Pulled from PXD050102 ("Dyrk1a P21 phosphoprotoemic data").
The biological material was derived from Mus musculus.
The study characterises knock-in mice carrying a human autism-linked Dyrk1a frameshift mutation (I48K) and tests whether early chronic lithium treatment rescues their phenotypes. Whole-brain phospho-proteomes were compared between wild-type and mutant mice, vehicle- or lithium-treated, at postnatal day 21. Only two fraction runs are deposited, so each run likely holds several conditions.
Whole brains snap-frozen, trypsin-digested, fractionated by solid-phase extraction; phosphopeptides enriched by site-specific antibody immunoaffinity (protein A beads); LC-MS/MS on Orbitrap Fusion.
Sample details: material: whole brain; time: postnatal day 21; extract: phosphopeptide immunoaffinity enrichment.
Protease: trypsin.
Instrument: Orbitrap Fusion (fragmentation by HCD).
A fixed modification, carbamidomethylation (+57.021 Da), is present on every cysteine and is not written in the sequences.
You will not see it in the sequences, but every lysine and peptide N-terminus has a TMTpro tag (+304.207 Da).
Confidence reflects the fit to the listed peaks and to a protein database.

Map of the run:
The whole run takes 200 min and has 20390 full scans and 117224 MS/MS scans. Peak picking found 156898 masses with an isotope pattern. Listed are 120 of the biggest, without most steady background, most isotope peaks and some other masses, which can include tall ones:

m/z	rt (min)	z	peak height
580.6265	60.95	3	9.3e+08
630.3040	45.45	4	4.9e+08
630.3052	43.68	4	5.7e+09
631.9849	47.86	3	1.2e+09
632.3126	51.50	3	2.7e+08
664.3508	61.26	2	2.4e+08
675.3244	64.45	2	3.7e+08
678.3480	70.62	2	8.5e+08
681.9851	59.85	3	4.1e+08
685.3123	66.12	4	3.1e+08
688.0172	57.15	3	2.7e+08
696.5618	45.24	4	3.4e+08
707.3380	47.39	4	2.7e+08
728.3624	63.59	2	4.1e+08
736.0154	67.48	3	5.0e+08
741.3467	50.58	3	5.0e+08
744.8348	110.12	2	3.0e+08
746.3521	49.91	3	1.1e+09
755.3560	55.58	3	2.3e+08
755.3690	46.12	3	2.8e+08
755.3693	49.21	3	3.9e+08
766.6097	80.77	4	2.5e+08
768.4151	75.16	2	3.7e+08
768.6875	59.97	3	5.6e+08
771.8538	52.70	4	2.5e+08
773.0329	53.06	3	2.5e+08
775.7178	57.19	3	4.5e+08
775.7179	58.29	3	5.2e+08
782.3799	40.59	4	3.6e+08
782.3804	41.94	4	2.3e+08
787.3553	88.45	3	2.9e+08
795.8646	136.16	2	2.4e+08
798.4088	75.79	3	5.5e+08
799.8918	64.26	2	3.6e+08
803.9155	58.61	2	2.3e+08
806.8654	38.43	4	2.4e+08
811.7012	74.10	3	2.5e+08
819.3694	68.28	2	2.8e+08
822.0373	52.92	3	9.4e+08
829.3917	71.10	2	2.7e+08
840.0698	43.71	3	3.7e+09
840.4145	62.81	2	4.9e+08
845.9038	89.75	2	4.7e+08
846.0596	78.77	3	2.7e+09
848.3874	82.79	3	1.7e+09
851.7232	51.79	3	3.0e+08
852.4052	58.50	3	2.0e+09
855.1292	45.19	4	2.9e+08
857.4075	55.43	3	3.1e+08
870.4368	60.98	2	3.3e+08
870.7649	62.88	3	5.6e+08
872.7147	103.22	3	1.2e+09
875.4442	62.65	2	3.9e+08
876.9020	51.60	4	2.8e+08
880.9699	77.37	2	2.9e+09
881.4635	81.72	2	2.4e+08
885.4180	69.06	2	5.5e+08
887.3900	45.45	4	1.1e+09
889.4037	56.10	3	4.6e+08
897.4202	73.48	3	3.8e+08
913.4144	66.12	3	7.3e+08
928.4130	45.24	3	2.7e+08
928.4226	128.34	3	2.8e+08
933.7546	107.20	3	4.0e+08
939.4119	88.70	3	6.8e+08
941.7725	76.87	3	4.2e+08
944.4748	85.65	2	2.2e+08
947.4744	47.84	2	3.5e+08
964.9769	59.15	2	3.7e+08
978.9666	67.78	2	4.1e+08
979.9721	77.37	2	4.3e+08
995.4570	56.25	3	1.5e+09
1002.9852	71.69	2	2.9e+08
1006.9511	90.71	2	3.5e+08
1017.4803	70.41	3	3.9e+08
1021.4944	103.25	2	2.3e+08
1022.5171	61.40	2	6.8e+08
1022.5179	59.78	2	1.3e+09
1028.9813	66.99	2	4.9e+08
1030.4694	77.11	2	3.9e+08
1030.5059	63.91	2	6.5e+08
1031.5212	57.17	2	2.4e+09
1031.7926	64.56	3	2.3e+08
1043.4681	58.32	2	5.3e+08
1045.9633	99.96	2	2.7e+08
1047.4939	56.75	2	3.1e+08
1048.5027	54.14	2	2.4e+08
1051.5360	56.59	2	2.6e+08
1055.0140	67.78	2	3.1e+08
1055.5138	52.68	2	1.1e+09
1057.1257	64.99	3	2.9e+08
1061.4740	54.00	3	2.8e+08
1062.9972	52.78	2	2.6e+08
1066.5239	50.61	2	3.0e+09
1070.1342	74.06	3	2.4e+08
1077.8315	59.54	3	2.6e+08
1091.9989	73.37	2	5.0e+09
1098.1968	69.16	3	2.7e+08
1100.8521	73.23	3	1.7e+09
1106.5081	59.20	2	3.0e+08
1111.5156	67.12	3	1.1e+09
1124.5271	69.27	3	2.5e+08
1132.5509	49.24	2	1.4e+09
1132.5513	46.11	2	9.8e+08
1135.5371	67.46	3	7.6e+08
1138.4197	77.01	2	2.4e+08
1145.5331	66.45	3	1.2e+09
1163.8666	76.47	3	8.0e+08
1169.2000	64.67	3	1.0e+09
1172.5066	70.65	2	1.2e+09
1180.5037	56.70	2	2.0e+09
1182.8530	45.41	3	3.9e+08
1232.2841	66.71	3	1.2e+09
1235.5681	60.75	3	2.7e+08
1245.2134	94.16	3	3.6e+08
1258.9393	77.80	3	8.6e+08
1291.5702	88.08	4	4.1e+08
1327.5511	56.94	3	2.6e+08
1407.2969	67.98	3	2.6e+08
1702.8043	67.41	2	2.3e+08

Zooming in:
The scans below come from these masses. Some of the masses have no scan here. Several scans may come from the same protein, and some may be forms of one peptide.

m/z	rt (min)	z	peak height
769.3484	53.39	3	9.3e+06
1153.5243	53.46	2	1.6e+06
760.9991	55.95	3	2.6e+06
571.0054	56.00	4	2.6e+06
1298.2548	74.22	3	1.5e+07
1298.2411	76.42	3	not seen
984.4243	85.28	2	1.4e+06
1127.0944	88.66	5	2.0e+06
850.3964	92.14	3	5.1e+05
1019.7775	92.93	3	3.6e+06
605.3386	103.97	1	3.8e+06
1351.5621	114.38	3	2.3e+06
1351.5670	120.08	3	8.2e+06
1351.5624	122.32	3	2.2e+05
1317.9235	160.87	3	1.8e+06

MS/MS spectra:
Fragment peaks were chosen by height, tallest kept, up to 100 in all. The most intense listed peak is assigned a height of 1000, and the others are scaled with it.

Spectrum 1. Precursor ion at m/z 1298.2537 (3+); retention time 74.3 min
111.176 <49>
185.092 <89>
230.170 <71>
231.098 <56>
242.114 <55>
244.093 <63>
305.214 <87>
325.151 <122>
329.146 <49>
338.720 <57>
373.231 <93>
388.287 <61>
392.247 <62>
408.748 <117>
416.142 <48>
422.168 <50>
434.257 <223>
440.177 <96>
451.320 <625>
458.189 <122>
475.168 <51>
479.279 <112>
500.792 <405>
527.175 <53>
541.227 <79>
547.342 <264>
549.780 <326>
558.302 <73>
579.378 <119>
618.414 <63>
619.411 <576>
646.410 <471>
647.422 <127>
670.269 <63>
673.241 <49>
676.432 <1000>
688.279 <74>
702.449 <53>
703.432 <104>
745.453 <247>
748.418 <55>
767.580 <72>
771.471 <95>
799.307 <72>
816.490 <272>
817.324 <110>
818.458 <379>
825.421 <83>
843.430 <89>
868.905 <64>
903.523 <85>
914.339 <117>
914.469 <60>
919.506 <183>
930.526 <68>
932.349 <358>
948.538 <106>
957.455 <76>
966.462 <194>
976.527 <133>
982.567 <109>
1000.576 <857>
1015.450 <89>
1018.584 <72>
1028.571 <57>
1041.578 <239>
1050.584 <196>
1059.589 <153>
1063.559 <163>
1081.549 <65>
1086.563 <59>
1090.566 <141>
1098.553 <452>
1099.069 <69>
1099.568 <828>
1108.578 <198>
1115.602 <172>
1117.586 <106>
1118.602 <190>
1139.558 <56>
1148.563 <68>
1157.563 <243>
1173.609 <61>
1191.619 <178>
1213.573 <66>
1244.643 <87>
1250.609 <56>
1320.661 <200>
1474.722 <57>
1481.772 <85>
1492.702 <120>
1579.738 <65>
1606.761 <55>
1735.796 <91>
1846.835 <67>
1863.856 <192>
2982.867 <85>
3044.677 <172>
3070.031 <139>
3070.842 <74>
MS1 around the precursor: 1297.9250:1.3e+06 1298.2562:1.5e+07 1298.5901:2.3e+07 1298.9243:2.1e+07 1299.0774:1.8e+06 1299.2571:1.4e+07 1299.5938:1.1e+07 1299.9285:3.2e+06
Match: ELVGDTGSQEGDNEQPSGSETEEDPSAS[Phospho]PQK
Probability: 0.99
Competing matches: none found
Protein: Small integral membrane protein 13 (Smim13, E9Q942)
Assigned peaks:
- int(PS), 185.092
- int(ET), 231.098
- int(PSG), 242.114
- int(NE), 244.093
- tag ion, 305.214
- int(PSGS), 329.146
- y(3)(2+), 338.720
- y(4)-H3PO4(2+), 373.231
- y(5)-H3PO4(2+), 408.748
- int(EGDN), 416.142
- b(1), 434.257
- y(1), 451.320
- int(PSGSE), 458.189
- int(TEED), 475.168
- y(7)-H3PO4(2+), 500.792
- b(2), 547.342
- y(7)(2+), 549.780
- y(8)-H3PO4(2+), 558.302
- y(2), 579.378
- a(3), 618.414
- b(3), 646.410
- y(3), 676.432
- b(4), 703.432
- y(4)-H3PO4, 745.453
- y(5)-H3PO4, 816.490
- b(5), 818.458
- y(4)-H2O, 825.421
- y(4), 843.430
- y(6)-H3PO4, 903.523
- y(5), 914.469
- b(6), 919.506
- a(7), 948.538
- y(16)-H3PO4(2+), 966.462
- b(7), 976.527
- y(7)-H3PO4, 1000.576
- y(16)(2+), 1015.450
- b(8), 1063.559
- y(7), 1098.553
- y(8)-H3PO4, 1115.602
- b(9)-H2O, 1173.609
- b(9), 1191.619
- y(8), 1213.573
- y(9)-H3PO4, 1244.643
- b(10), 1320.661
- b(12), 1492.702
- b(13), 1606.761
- b(14), 1735.796
- b(15)-NH3, 1846.835
- b(15), 1863.856

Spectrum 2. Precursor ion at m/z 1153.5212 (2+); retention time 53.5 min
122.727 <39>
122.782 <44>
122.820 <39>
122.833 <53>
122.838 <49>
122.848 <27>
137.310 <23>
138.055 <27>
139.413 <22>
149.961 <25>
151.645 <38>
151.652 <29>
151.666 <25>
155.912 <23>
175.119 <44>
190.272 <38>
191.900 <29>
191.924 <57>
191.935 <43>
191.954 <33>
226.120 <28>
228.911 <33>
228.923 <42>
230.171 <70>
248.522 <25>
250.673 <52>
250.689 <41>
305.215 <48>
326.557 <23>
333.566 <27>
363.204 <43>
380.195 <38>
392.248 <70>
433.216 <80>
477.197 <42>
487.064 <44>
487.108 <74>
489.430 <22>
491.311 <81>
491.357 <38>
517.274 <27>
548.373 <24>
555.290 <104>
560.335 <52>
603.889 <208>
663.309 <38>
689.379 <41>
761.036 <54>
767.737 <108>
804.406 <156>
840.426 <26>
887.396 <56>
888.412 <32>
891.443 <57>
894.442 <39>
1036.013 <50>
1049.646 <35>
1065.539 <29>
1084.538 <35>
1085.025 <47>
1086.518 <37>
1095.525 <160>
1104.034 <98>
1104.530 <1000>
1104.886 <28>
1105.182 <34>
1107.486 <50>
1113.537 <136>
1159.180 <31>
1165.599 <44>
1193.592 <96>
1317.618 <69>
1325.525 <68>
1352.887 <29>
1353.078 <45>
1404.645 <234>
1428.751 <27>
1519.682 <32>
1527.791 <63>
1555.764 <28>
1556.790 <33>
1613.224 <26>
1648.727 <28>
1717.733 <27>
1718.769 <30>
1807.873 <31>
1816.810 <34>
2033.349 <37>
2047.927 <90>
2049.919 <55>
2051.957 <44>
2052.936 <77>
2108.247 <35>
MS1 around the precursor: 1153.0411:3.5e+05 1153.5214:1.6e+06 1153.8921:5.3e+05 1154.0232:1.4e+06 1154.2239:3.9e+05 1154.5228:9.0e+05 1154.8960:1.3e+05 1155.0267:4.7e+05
Match: SVS[Phospho]EDSPLGYSHTEGNSR
Probability: 0.99
Competing matches: none found
Protein: Probable ubiquitin carboxyl-terminal hydrolase MINDY-4 (Mindy4, Q3UQI9)
Assigned peaks:
- y(1), 175.119
- tag ion, 305.215
- b(1), 392.248
- y(4), 433.216
- b(2), 491.311
- b(3)-H3PO4, 560.335
- y(6), 663.309
- b(4)-H3PO4, 689.379
- b(5)-H3PO4, 804.406
- y(8), 887.396
- b(14)-H3PO4(2+), 888.412
- b(6)-H3PO4, 891.443
- precursor-H3PO4(2+), 1104.530
- y(10), 1107.486
- y(12), 1317.618
- y(13), 1404.645
- y(14), 1519.682
- y(15), 1648.727
- y(16)-H3PO4, 1717.733
- y(17)-H3PO4, 1816.810

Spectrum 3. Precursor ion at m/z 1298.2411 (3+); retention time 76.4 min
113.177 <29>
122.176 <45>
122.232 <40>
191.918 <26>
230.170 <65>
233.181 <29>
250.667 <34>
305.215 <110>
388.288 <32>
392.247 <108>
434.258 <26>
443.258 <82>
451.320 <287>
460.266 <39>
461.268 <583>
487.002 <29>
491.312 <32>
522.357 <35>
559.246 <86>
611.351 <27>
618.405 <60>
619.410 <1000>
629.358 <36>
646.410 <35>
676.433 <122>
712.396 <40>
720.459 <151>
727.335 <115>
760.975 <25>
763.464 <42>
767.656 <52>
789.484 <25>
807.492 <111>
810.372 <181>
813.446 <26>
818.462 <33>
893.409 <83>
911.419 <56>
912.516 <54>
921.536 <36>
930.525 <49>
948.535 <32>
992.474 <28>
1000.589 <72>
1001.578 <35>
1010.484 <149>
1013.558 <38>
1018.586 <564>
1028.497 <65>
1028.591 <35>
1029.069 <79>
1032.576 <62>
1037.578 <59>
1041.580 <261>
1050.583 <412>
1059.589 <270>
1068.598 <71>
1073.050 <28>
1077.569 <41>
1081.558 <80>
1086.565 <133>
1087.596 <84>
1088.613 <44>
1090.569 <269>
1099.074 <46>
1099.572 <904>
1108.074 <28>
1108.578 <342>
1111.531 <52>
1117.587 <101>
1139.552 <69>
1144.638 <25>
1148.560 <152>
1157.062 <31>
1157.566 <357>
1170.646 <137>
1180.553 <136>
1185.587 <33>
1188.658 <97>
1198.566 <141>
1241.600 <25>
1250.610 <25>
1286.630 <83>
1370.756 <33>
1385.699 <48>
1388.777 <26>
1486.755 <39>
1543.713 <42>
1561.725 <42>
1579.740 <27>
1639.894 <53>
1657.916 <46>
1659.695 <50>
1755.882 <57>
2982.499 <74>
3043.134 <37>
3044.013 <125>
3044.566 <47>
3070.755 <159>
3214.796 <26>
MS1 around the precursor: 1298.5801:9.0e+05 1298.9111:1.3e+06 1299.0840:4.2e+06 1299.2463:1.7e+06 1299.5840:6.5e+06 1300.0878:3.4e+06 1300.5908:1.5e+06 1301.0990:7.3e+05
Match: ELVGDT[Phospho]GSQEGDNEQPSGSETEEDPSASPQK
Probability: 0.35
Competing matches: ELVGDTGS[Phospho]QEGDNEQPSGSETEEDPSASPQK [0.30]; ELVGDTGSQEGDNEQPSGSET[Phospho]EEDPSASPQK [0.10]; ELVGDTGSQEGDNEQPSGS[Phospho]ETEEDPSASPQK [0.10]
Positional isomers that this scan does not fully resolve.
Protein: Small integral membrane protein 13 (Smim13, E9Q942), if the peptide is right
Assigned peaks (first sequence):
- tag ion, 305.215
- b(1), 434.258
- y(1), 451.320
- y(6)(2+), 461.268
- b(3), 646.410
- y(3), 676.433
- y(4), 763.464
- b(5), 818.462
- y(6), 921.536
- y(7), 1018.586

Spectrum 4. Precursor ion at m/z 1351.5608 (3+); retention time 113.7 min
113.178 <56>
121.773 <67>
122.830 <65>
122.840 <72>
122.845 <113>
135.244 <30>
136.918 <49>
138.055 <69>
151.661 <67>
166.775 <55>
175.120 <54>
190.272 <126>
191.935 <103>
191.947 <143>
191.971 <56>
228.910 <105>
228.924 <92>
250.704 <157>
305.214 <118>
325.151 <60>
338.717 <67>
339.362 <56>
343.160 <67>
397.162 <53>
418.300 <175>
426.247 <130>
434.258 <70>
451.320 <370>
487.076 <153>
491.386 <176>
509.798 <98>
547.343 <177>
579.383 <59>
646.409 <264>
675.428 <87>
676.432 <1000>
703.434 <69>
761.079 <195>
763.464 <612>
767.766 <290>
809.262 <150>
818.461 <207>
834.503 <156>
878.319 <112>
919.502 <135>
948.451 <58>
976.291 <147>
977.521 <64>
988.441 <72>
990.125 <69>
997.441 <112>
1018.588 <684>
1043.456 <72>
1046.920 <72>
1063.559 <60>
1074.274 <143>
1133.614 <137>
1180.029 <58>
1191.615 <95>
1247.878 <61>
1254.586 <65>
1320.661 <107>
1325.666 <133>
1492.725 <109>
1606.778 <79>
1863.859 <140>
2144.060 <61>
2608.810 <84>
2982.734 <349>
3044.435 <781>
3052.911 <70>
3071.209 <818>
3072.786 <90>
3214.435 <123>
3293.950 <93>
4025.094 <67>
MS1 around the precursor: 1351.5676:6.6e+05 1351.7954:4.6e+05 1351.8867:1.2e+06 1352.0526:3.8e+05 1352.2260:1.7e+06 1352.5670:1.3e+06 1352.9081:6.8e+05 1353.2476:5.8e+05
Against scan 1, the neutral mass is about 159.92 Da heavier. Shared peaks include scan 1's b(9), b(10), b(12), b(15), y(1), y(2), y(3) and y(3)(2+).
Match: ELVGDTGSQEGDNEQPS[Phospho]GS[Phospho]ET[Phospho]EEDPSASPQK
Probability: 0.90
Competing matches: none found
Protein: Small integral membrane protein 13 (Smim13, E9Q942)
Assigned peaks:
- tag ion, 305.214
- y(3)(2+), 338.717
- int(PSAS), 343.160
- b(1), 434.258
- y(1), 451.320
- y(7)(2+), 509.798
- b(2), 547.343
- y(2), 579.383
- b(3), 646.409
- y(3), 676.432
- b(4), 703.434
- y(4), 763.464
- b(5), 818.461
- y(5), 834.503
- b(6), 919.502
- y(7), 1018.588
- b(8), 1063.559
- y(8), 1133.614
- b(9), 1191.615
- b(10), 1320.661
- b(12), 1492.725
- b(15), 1863.859

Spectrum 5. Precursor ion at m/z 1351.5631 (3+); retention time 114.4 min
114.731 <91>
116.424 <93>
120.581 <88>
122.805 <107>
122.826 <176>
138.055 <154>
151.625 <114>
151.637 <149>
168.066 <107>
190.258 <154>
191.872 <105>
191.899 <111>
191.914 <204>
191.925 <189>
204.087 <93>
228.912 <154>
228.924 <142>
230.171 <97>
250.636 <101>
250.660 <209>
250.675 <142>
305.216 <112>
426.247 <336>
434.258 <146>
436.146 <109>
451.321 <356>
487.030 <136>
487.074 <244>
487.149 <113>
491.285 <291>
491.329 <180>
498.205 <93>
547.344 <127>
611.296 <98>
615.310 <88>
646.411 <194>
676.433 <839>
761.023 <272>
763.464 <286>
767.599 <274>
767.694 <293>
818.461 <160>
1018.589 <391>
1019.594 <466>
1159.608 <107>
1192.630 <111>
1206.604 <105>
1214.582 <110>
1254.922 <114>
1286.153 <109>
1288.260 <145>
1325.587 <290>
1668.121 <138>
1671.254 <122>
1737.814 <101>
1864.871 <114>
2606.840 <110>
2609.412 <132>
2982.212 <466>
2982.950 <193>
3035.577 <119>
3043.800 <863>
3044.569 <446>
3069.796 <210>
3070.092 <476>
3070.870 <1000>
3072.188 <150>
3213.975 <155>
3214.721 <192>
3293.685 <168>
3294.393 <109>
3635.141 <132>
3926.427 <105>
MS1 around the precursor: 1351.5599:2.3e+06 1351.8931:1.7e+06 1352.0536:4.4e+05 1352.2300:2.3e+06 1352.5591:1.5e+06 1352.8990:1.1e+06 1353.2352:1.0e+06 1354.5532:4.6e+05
Match: ELVGDT[Phospho]GS[Phospho]QEGDNEQPS[Phospho]GSETEEDPSASPQK
Probability: 0.20
Competing matches: ELVGDT[Phospho]GS[Phospho]QEGDNEQPSGS[Phospho]ETEEDPSASPQK [0.15]; ELVGDT[Phospho]GS[Phospho]QEGDNEQPSGSET[Phospho]EEDPSASPQK [0.10]; ELVGDT[Phospho]GSQEGDNEQPS[Phospho]GS[Phospho]ETEEDPSASPQK [0.10]
Positional isomers that this scan does not fully resolve.
Protein: Small integral membrane protein 13 (Smim13, E9Q942), if the peptide is right
Assigned peaks (first sequence):
- tag ion, 305.216
- b(1), 434.258
- y(1), 451.321
- b(2), 547.344
- b(3), 646.411
- y(3), 676.433
- y(4), 763.464
- b(5), 818.461
- y(7), 1018.589
- y(7) 13C, 1019.594

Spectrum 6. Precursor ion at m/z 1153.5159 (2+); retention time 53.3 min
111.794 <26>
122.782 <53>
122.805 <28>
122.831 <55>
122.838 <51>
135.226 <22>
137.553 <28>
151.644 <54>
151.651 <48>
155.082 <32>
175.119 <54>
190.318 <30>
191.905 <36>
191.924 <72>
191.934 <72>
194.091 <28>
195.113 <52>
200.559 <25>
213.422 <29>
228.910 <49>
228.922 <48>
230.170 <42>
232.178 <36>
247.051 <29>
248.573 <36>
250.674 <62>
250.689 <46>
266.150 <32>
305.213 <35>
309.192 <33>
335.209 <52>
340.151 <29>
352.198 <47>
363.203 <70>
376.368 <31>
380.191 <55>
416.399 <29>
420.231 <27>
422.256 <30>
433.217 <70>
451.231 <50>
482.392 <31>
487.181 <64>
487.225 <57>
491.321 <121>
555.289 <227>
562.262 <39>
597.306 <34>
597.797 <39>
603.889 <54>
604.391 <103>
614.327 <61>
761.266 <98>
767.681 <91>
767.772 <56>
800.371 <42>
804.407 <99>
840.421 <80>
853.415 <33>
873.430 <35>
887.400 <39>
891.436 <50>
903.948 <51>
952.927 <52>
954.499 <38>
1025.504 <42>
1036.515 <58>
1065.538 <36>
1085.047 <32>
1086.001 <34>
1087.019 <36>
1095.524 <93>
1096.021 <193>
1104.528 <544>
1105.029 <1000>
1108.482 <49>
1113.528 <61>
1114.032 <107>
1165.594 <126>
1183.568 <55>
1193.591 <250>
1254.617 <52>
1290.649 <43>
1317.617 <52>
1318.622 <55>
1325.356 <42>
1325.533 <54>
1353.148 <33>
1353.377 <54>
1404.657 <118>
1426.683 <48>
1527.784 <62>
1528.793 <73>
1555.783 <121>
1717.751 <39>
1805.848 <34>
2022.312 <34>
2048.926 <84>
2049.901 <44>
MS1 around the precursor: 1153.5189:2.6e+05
Same precursor as scan 2 and at about the same time. The peaks in common include scan 2's b(2), y(1), y(4), y(8), y(12) and y(13).
Match: SVS[Phospho]EDSPLGYSHTEGNSR
Probability: 0.85
Competing matches: none found
Protein: Probable ubiquitin carboxyl-terminal hydrolase MINDY-4 (Mindy4, Q3UQI9)
Assigned peaks:
- y(1), 175.119
- tag ion, 305.213
- y(4), 433.217
- b(2), 491.321
- y(5), 562.262
- y(7), 800.371
- b(5)-H3PO4, 804.407
- y(8), 887.400
- b(6)-H3PO4, 891.436
- precursor-H3PO4(2+), 1104.528
- precursor-H3PO4(2+) 13C, 1105.029
- y(12), 1317.617
- y(12) 13C, 1318.622
- y(13), 1404.657
- y(16)-H3PO4, 1717.751

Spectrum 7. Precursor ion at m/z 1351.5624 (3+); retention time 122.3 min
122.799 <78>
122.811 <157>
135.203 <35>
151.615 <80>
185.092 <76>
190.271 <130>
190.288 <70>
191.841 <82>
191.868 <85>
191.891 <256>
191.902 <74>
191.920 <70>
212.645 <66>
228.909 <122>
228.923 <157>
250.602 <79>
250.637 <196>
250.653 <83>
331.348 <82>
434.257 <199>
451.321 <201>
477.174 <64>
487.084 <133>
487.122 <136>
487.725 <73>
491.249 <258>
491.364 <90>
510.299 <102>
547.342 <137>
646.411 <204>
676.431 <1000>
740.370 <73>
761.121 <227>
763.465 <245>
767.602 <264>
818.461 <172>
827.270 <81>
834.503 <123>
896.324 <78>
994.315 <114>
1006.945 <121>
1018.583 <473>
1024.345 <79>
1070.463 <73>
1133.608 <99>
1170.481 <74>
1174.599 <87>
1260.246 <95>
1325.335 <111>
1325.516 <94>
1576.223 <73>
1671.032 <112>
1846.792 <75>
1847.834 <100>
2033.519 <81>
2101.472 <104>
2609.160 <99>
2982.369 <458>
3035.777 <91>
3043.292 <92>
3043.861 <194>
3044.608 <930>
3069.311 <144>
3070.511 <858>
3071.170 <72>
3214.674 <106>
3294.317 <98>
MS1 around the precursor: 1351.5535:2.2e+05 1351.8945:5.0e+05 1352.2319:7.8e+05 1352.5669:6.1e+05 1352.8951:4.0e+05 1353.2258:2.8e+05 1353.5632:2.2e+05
Match: ELVGDT[Phospho]GS[Phospho]QEGDNEQPS[Phospho]GSETEEDPSASPQK
Probability: 0.15
Competing matches: ELVGDT[Phospho]GS[Phospho]QEGDNEQPSGS[Phospho]ETEEDPSASPQK [0.10]; ELVGDT[Phospho]GSQEGDNEQPS[Phospho]GS[Phospho]ETEEDPSASPQK [0.10]; ELVGDT[Phospho]GS[Phospho]QEGDNEQPSGSET[Phospho]EEDPSASPQK [0.10]
Positional isomers that this scan does not fully resolve.
Protein: Small integral membrane protein 13 (Smim13, E9Q942), if the peptide is right
Assigned peaks (first sequence):
- b(1), 434.257
- y(1), 451.321
- b(2), 547.342
- b(3), 646.411
- y(3), 676.431
- y(4), 763.465
- b(5), 818.461
- y(5), 834.503
- y(16)-NH3(2+), 1006.945
- y(7), 1018.583
- y(8), 1133.608

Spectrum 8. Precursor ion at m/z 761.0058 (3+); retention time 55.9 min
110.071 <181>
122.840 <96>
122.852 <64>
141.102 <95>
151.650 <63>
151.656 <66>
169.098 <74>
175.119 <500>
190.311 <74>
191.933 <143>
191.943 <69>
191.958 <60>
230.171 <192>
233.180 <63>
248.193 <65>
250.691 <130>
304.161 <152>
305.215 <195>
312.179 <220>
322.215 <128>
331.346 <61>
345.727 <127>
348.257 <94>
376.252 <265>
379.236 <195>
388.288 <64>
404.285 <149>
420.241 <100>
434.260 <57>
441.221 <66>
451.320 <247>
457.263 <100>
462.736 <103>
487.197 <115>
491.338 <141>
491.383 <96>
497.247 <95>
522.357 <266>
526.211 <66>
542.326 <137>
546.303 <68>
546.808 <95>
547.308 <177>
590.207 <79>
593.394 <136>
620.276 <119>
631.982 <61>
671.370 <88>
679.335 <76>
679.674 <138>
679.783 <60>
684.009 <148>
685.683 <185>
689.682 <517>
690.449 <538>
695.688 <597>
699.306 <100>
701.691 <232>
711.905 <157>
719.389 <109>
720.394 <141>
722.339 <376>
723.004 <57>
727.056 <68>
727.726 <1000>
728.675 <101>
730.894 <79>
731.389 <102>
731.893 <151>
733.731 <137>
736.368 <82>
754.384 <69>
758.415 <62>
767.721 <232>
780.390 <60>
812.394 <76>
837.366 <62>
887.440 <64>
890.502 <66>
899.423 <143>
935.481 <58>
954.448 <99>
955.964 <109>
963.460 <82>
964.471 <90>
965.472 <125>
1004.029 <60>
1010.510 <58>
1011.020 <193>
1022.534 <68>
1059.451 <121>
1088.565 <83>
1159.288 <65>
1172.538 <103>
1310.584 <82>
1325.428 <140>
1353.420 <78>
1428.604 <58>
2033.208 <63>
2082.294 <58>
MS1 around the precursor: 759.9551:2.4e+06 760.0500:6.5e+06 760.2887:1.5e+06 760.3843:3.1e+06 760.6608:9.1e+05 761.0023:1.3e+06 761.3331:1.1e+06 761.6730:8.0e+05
Match: RLS[Phospho]NS[Phospho]SLCSIEEEHR
Probability: 0.80
Competing matches: RLS[Phospho]NSS[Phospho]LCSIEEEHR [0.05]
Positional isomers that this scan does not fully resolve.
Protein: Ral GTPase-activating protein subunit alpha-2 (Ralgapa2, A3KGS3)
Assigned peaks (first sequence):
- H immonium, 110.071
- y(1), 175.119
- tag ion, 305.215
- y(2), 312.179
- b(3)-H3PO4(2+), 322.215
- b(4)-H3PO4(2+), 379.236
- y(3), 441.221
- b(5)-H3PO4(2+), 462.736
- y(5), 699.306
- y(6), 812.394
- y(7), 899.423
- y(8), 1059.451
- y(9), 1172.538

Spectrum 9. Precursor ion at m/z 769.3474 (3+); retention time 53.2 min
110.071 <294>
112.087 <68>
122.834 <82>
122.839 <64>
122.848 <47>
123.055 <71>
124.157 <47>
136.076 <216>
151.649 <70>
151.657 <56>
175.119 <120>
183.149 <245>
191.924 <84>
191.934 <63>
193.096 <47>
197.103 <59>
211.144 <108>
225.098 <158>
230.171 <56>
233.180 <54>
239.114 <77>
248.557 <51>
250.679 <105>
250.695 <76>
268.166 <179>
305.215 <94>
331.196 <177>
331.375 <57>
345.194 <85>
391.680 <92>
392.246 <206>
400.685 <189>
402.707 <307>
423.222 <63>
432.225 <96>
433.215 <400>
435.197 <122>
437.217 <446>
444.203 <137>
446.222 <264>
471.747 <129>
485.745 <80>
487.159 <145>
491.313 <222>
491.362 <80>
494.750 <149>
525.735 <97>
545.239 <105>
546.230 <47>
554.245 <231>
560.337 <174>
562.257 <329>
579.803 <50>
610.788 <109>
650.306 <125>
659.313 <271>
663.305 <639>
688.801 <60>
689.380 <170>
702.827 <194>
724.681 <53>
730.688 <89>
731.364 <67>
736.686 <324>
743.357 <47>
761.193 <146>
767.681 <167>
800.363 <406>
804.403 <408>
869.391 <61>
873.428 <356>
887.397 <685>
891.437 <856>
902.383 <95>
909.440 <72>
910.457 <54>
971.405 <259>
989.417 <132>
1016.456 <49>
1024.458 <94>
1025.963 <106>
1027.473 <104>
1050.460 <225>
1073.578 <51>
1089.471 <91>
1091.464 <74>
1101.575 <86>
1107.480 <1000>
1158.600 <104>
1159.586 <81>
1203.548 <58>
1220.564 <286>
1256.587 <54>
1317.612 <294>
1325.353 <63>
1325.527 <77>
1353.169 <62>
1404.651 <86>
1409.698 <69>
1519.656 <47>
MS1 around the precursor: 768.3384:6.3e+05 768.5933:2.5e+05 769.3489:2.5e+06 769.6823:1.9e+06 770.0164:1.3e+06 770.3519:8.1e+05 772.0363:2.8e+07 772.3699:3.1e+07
Same neutral mass as scan 6, at another charge and at about the same time. Recurring here: scan 6's b(2), y(1), y(4), y(5), y(7), y(8), y(12) and y(13).
Match: SVS[Phospho]EDSPLGYSHTEGNSR
Probability: 0.99
Competing matches: none found
Protein: Probable ubiquitin carboxyl-terminal hydrolase MINDY-4 (Mindy4, Q3UQI9)
Assigned peaks:
- H immonium, 110.071
- R-NH3 immonium, 112.087
- Y immonium, 136.076
- y(1), 175.119
- int(PL-CO), 183.149
- int(SH-CO), 197.103
- int(PL), 211.144
- int(SH), 225.098
- int(HT), 239.114
- int(PLG), 268.166
- tag ion, 305.215
- y(7)-H2O(2+), 391.680
- b(1), 392.246
- y(7)(2+), 400.685
- y(4), 433.215
- y(8)-H2O(2+), 435.197
- y(8)(2+), 444.203
- b(2), 491.313
- y(9)(2+), 525.735
- y(10)(2+), 554.245
- b(3)-H3PO4, 560.337
- y(5), 562.257
- y(11)(2+), 610.788
- y(12)-H2O(2+), 650.306
- y(12)(2+), 659.313
- y(6), 663.305
- b(4)-H3PO4, 689.380
- y(13)(2+), 702.827
- precursor-H3PO4(3+), 736.686
- y(7), 800.363
- b(5)-H3PO4, 804.403
- y(8)-H2O, 869.391
- y(8), 887.397
- b(6)-H3PO4, 891.437
- b(5), 902.383
- b(6)-H2O, 971.405
- b(6), 989.417
- y(9), 1050.460
- y(10)-H2O, 1089.471
- b(8)-H3PO4, 1101.575
- y(10), 1107.480
- b(9)-H3PO4, 1158.600
- y(11)-NH3, 1203.548
- y(11), 1220.564
- b(9), 1256.587
- y(12), 1317.612
- y(13), 1404.651

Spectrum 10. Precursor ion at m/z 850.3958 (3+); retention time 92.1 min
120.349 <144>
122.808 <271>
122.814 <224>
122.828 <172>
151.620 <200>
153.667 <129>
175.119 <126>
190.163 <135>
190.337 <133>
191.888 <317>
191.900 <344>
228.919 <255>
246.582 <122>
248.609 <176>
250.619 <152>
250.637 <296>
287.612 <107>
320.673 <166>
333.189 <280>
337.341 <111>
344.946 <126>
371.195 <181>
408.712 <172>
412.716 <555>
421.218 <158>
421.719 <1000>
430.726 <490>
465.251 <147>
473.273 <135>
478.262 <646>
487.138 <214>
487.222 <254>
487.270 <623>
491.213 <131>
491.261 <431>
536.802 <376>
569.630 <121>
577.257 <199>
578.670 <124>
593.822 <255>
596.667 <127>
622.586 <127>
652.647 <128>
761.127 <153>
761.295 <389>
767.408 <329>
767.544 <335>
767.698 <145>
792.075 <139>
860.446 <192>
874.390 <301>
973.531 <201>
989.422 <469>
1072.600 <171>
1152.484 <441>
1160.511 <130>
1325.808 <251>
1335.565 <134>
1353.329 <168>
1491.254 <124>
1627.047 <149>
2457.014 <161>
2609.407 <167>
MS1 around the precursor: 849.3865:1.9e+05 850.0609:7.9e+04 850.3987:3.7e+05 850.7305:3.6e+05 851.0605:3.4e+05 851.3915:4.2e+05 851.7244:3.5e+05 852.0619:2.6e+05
Match: HSETTLVNIYDLS[Phospho]DEDTGR
Probability: 0.99
Competing matches: none found
Protein: Probable ubiquitin carboxyl-terminal hydrolase MINDY-4 (Mindy4, Q3UQI9)
Assigned peaks:
- y(1), 175.119
- b(3)-H2O(2+), 320.673
- y(3), 333.189
- b(4)-H2O(2+), 371.195
- b(5)-H2O(2+), 421.719
- b(5)(2+), 430.726
- b(6)-H2O(2+), 478.262
- b(6)(2+), 487.270
- b(7)(2+), 536.802
- y(5), 577.257
- b(8)(2+), 593.822
- b(5), 860.446
- y(8)-H3PO4, 874.390
- b(6), 973.531
- y(9)-H3PO4, 989.422
- b(7), 1072.600
- y(10)-H3PO4, 1152.484

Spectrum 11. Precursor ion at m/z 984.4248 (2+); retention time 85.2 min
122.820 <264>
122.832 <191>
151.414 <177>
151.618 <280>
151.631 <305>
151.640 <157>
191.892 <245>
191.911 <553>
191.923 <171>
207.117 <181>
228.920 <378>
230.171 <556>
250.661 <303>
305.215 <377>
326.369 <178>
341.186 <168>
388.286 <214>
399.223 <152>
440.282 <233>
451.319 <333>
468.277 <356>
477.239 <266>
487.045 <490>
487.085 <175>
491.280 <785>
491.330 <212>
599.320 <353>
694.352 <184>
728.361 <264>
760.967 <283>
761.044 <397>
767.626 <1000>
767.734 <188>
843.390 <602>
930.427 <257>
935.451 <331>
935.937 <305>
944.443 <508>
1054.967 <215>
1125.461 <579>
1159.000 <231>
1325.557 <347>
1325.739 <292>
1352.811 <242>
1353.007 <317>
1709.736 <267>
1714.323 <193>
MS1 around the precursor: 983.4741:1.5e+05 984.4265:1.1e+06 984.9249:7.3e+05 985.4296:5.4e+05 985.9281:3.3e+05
Match: YMEDSTY[Phospho]Y[Phospho]K
Probability: 0.70
Competing matches: YMEDST[Phospho]YY[Phospho]K [0.25]
Positional isomers that this scan does not fully resolve.
Protein: Focal adhesion kinase 1 (Ptk2, P34152)
Assigned peaks (first sequence):
- tag ion, 305.215
- a(1), 440.282
- y(1), 451.319
- b(1), 468.277
- b(2), 599.320
- y(2), 694.352
- b(3), 728.361
- b(4), 843.390
- b(5), 930.427
- y(5), 1125.461

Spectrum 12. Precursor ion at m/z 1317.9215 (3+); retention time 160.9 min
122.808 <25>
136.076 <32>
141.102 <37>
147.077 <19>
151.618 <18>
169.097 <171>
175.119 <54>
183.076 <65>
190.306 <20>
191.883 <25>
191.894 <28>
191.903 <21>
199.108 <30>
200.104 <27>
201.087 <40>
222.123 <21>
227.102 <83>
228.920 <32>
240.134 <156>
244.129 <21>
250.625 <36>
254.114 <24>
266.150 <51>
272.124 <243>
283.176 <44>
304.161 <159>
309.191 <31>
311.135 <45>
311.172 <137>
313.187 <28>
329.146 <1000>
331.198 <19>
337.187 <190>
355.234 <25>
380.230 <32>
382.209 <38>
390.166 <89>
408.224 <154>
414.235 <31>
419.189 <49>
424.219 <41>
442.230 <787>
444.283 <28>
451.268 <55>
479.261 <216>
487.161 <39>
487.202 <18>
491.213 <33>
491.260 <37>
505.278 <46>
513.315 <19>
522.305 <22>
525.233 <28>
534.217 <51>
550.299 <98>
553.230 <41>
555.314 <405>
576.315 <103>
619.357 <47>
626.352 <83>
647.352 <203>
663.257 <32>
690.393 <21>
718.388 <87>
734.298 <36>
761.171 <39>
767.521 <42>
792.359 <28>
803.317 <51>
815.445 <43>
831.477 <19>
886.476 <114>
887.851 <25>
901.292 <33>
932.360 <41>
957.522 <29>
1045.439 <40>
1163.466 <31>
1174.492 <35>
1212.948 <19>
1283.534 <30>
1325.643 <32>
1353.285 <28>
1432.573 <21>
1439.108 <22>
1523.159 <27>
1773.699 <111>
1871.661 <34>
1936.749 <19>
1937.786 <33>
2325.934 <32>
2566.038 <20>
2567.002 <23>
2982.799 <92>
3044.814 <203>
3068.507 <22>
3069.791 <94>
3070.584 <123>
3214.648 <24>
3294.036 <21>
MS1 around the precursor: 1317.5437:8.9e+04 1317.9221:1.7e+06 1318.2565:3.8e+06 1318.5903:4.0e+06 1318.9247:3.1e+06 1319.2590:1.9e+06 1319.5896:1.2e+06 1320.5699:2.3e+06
Match: none found

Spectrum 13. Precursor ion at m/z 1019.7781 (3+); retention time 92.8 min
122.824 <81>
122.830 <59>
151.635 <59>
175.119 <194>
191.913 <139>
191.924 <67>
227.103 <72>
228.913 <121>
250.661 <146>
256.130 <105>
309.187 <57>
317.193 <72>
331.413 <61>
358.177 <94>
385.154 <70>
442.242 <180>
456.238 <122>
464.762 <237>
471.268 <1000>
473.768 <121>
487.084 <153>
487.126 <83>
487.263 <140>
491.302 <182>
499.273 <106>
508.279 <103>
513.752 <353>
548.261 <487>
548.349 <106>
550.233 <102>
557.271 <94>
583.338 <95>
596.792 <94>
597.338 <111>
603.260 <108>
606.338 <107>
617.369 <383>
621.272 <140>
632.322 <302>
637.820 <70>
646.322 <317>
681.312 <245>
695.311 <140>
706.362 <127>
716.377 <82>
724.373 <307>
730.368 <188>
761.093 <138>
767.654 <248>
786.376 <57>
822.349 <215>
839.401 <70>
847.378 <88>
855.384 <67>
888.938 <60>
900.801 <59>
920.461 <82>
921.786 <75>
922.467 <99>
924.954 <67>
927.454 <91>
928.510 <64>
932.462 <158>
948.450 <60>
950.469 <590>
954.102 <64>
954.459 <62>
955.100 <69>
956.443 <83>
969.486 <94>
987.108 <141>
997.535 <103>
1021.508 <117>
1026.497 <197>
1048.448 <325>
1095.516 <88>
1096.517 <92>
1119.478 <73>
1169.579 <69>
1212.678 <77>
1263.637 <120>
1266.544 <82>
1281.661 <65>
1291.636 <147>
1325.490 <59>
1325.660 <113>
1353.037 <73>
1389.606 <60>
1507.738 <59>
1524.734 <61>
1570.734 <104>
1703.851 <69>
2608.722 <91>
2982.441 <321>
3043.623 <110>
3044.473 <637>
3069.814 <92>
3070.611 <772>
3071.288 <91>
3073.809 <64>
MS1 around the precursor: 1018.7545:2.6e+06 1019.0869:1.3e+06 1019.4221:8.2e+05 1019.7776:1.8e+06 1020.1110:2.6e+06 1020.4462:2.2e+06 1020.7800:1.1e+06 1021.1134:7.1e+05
Match: SRS[Phospho]PVDS[Phospho]PVPASM[Oxidation]FAPEPSS[Phospho]PGAAR
Probability: 0.90
Competing matches: SRS[Phospho]PVDS[Phospho]PVPASM[Oxidation]FAPEPS[Phospho]SPGAAR [0.10]
Positional isomers that this scan does not fully resolve.
Protein: GTP-binding protein 1 (Gtpbp1, O08582)
Assigned peaks (first sequence):
- y(1), 175.119
- int(PE), 227.103
- int(PAS), 256.130
- b(3)-H3PO4(2+), 309.187
- y(3), 317.193
- b(3)(2+), 358.177
- b(5)(2+), 456.238
- b(6)-H3PO4(2+), 464.762
- y(5), 471.268
- b(6)(2+), 513.752
- b(7)-H3PO4(2+), 548.261
- b(2), 548.349
- int(PASM[Oxidation]F), 550.233
- b(8)-H3PO4(2+), 596.792
- b(3)-H3PO4, 617.369
- int(PASM[Oxidation]FA), 621.272
- b(9)-H3PO4(2+), 646.322
- b(9)(2+), 695.311
- y(8)-H3PO4, 724.373
- b(11)-H3PO4(2+), 730.368
- y(8), 822.349
- b(6)-H3PO4, 928.510
- y(10)-H3PO4, 950.469
- b(15)-H3PO4(2+), 956.443
- precursor-H3PO4(3+), 987.108
- y(11)-H3PO4, 1021.508
- b(6), 1026.497
- y(10), 1048.448
- b(7)-H3PO4, 1095.516
- b(7)-H3PO4 13C, 1096.517
- y(11), 1119.478
- y(12), 1266.544
- b(9)-H3PO4, 1291.636
- b(9), 1389.606
- y(16)-H3PO4, 1570.734

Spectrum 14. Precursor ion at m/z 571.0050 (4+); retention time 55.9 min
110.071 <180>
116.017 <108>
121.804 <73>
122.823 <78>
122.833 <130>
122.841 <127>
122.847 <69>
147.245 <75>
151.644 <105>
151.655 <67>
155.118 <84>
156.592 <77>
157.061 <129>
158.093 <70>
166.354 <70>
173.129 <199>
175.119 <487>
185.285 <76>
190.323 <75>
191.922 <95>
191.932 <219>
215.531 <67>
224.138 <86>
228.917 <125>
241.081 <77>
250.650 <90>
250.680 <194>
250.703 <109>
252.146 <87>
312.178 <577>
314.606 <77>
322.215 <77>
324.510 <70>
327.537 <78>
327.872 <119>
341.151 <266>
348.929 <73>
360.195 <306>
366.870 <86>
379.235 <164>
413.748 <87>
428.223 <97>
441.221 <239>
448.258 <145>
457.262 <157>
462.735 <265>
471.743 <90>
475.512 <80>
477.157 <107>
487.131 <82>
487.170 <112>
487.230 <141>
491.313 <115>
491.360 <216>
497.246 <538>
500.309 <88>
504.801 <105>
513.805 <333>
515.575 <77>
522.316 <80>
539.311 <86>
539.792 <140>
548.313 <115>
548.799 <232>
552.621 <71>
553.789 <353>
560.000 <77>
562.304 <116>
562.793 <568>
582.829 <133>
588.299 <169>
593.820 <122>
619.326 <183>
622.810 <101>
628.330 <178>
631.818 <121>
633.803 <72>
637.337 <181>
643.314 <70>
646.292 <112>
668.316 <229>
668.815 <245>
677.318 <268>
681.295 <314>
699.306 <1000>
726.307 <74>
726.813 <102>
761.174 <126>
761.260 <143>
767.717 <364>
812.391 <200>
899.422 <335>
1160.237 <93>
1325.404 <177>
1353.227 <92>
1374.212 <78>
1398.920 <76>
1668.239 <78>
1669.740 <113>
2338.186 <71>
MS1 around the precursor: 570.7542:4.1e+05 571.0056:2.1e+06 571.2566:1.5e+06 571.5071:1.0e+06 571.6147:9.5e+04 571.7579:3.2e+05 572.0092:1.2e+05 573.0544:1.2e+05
Match: RLS[Phospho]NS[Phospho]SLCSIEEEHR
Probability: 0.70
Competing matches: RLS[Phospho]NSS[Phospho]LCSIEEEHR [0.25]
Positional isomers that this scan does not fully resolve.
Protein: Ral GTPase-activating protein subunit alpha-2 (Ralgapa2, A3KGS3)
Assigned peaks (first sequence):
- H immonium, 110.071
- y(2)(2+), 156.592
- y(1)-NH3, 158.093
- y(1), 175.119
- y(2), 312.178
- b(3)-H3PO4(2+), 322.215
- y(5)-H2O(2+), 341.151
- b(4)-H3PO4(2+), 379.235
- b(4)(2+), 428.223
- y(3), 441.221
- b(5)-H3PO4(2+), 462.735
- b(7)-H3PO4(2+), 562.793
- y(5)-H2O, 681.295
- y(5), 699.306
- b(9)-H2O(2+), 726.307
- b(9)-H2O(2+) 13C, 726.813
- y(6), 812.391
- y(7), 899.422

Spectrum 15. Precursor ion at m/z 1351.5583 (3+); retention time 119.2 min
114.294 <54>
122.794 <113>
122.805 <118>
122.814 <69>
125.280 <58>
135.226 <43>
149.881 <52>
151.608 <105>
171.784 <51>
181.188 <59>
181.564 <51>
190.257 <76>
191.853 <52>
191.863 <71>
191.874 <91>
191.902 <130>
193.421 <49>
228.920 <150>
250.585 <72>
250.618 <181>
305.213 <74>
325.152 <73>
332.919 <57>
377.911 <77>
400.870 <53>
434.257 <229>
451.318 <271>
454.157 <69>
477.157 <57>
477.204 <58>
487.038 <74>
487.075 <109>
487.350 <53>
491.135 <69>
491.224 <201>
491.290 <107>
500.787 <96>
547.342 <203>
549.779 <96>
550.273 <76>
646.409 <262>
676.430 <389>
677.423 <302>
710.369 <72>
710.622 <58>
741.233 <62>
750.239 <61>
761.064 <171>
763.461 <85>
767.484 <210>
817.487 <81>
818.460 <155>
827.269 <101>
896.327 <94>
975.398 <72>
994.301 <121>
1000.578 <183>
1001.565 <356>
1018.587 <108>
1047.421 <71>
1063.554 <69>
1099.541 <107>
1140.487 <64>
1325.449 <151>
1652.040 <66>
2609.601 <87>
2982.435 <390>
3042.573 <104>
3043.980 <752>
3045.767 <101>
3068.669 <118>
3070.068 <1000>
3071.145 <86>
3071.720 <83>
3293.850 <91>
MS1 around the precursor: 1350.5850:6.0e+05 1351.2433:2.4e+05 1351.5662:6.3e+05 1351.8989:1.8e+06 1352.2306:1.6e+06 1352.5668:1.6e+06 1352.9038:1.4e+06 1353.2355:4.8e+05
Match: ELVGDTGSQEGDNEQPS[Phospho]GS[Phospho]ETEEDPS[Phospho]ASPQK
Probability: 0.15
Competing matches: ELVGDTGSQEGDNEQPS[Phospho]GSET[Phospho]EEDPS[Phospho]ASPQK [0.15]; ELVGDTGSQEGDNEQPSGS[Phospho]ET[Phospho]EEDPS[Phospho]ASPQK [0.15]; ELVGDT[Phospho]GS[Phospho]QEGDNEQPSGSETEEDPS[Phospho]ASPQK [0.05]
Positional isomers that this scan does not fully resolve.
Protein: Small integral membrane protein 13 (Smim13, E9Q942), if the peptide is right
Assigned peaks (first sequence):
- tag ion, 305.213
- b(1), 434.257
- y(1), 451.318
- y(7)-H3PO4(2+), 500.787
- b(2), 547.342
- y(7)(2+), 549.779
- b(3), 646.409
- y(3), 676.430
- y(4), 763.461
- b(5), 818.460
- y(7)-H3PO4, 1000.578
- b(8), 1063.554

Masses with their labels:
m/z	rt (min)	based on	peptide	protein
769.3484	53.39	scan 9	SVS[Phospho]EDSPLGYSHTEGNSR	Mindy4
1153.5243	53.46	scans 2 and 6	SVS[Phospho]EDSPLGYSHTEGNSR	Mindy4
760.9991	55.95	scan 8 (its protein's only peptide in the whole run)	RLS[Phospho]NS[Phospho]SLCSIEEEHR (site uncertain)	Ralgapa2 (rests on one peptide)
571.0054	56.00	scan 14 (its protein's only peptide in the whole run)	RLS[Phospho]NS[Phospho]SLCSIEEEHR (site uncertain)	Ralgapa2 (rests on one peptide)
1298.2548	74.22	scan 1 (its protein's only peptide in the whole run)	ELVGDTGSQEGDNEQPSGSETEEDPSAS[Phospho]PQK	Smim13 (rests on one peptide)
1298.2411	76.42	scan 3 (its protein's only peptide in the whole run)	ELVGDT[Phospho]GSQEGDNEQPSGSETEEDPSASPQK (only a guess)	Smim13, if the peptide is right (rests on one peptide)
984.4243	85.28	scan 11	YMEDSTY[Phospho]Y[Phospho]K (site uncertain)	Ptk2
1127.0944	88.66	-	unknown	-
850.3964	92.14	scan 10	HSETTLVNIYDLS[Phospho]DEDTGR	Mindy4
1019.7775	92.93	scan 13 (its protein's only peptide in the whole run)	SRS[Phospho]PVDS[Phospho]PVPASM[Oxidation]FAPEPSS[Phospho]PGAAR (site uncertain)	Gtpbp1 (rests on one peptide)
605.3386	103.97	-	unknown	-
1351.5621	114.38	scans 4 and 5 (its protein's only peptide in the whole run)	ELVGDTGSQEGDNEQPS[Phospho]GS[Phospho]ET[Phospho]EEDPSASPQK	Smim13 (rests on one peptide)
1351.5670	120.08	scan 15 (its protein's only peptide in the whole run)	ELVGDTGSQEGDNEQPS[Phospho]GS[Phospho]ETEEDPS[Phospho]ASPQK (only a guess)	Smim13, if the peptide is right (rests on one peptide)
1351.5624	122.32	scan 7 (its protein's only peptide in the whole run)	ELVGDT[Phospho]GS[Phospho]QEGDNEQPS[Phospho]GSETEEDPSASPQK (only a guess)	Smim13, if the peptide is right (rests on one peptide)
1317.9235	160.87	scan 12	unknown	-

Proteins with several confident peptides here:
- Scans 2, 6, 9 and 10: 2 peptides of Probable ubiquitin carboxyl-terminal hydrolase MINDY-4 (Mindy4, Q3UQI9). These scans cover residues 111-129 and 308-325 of its 744 residues.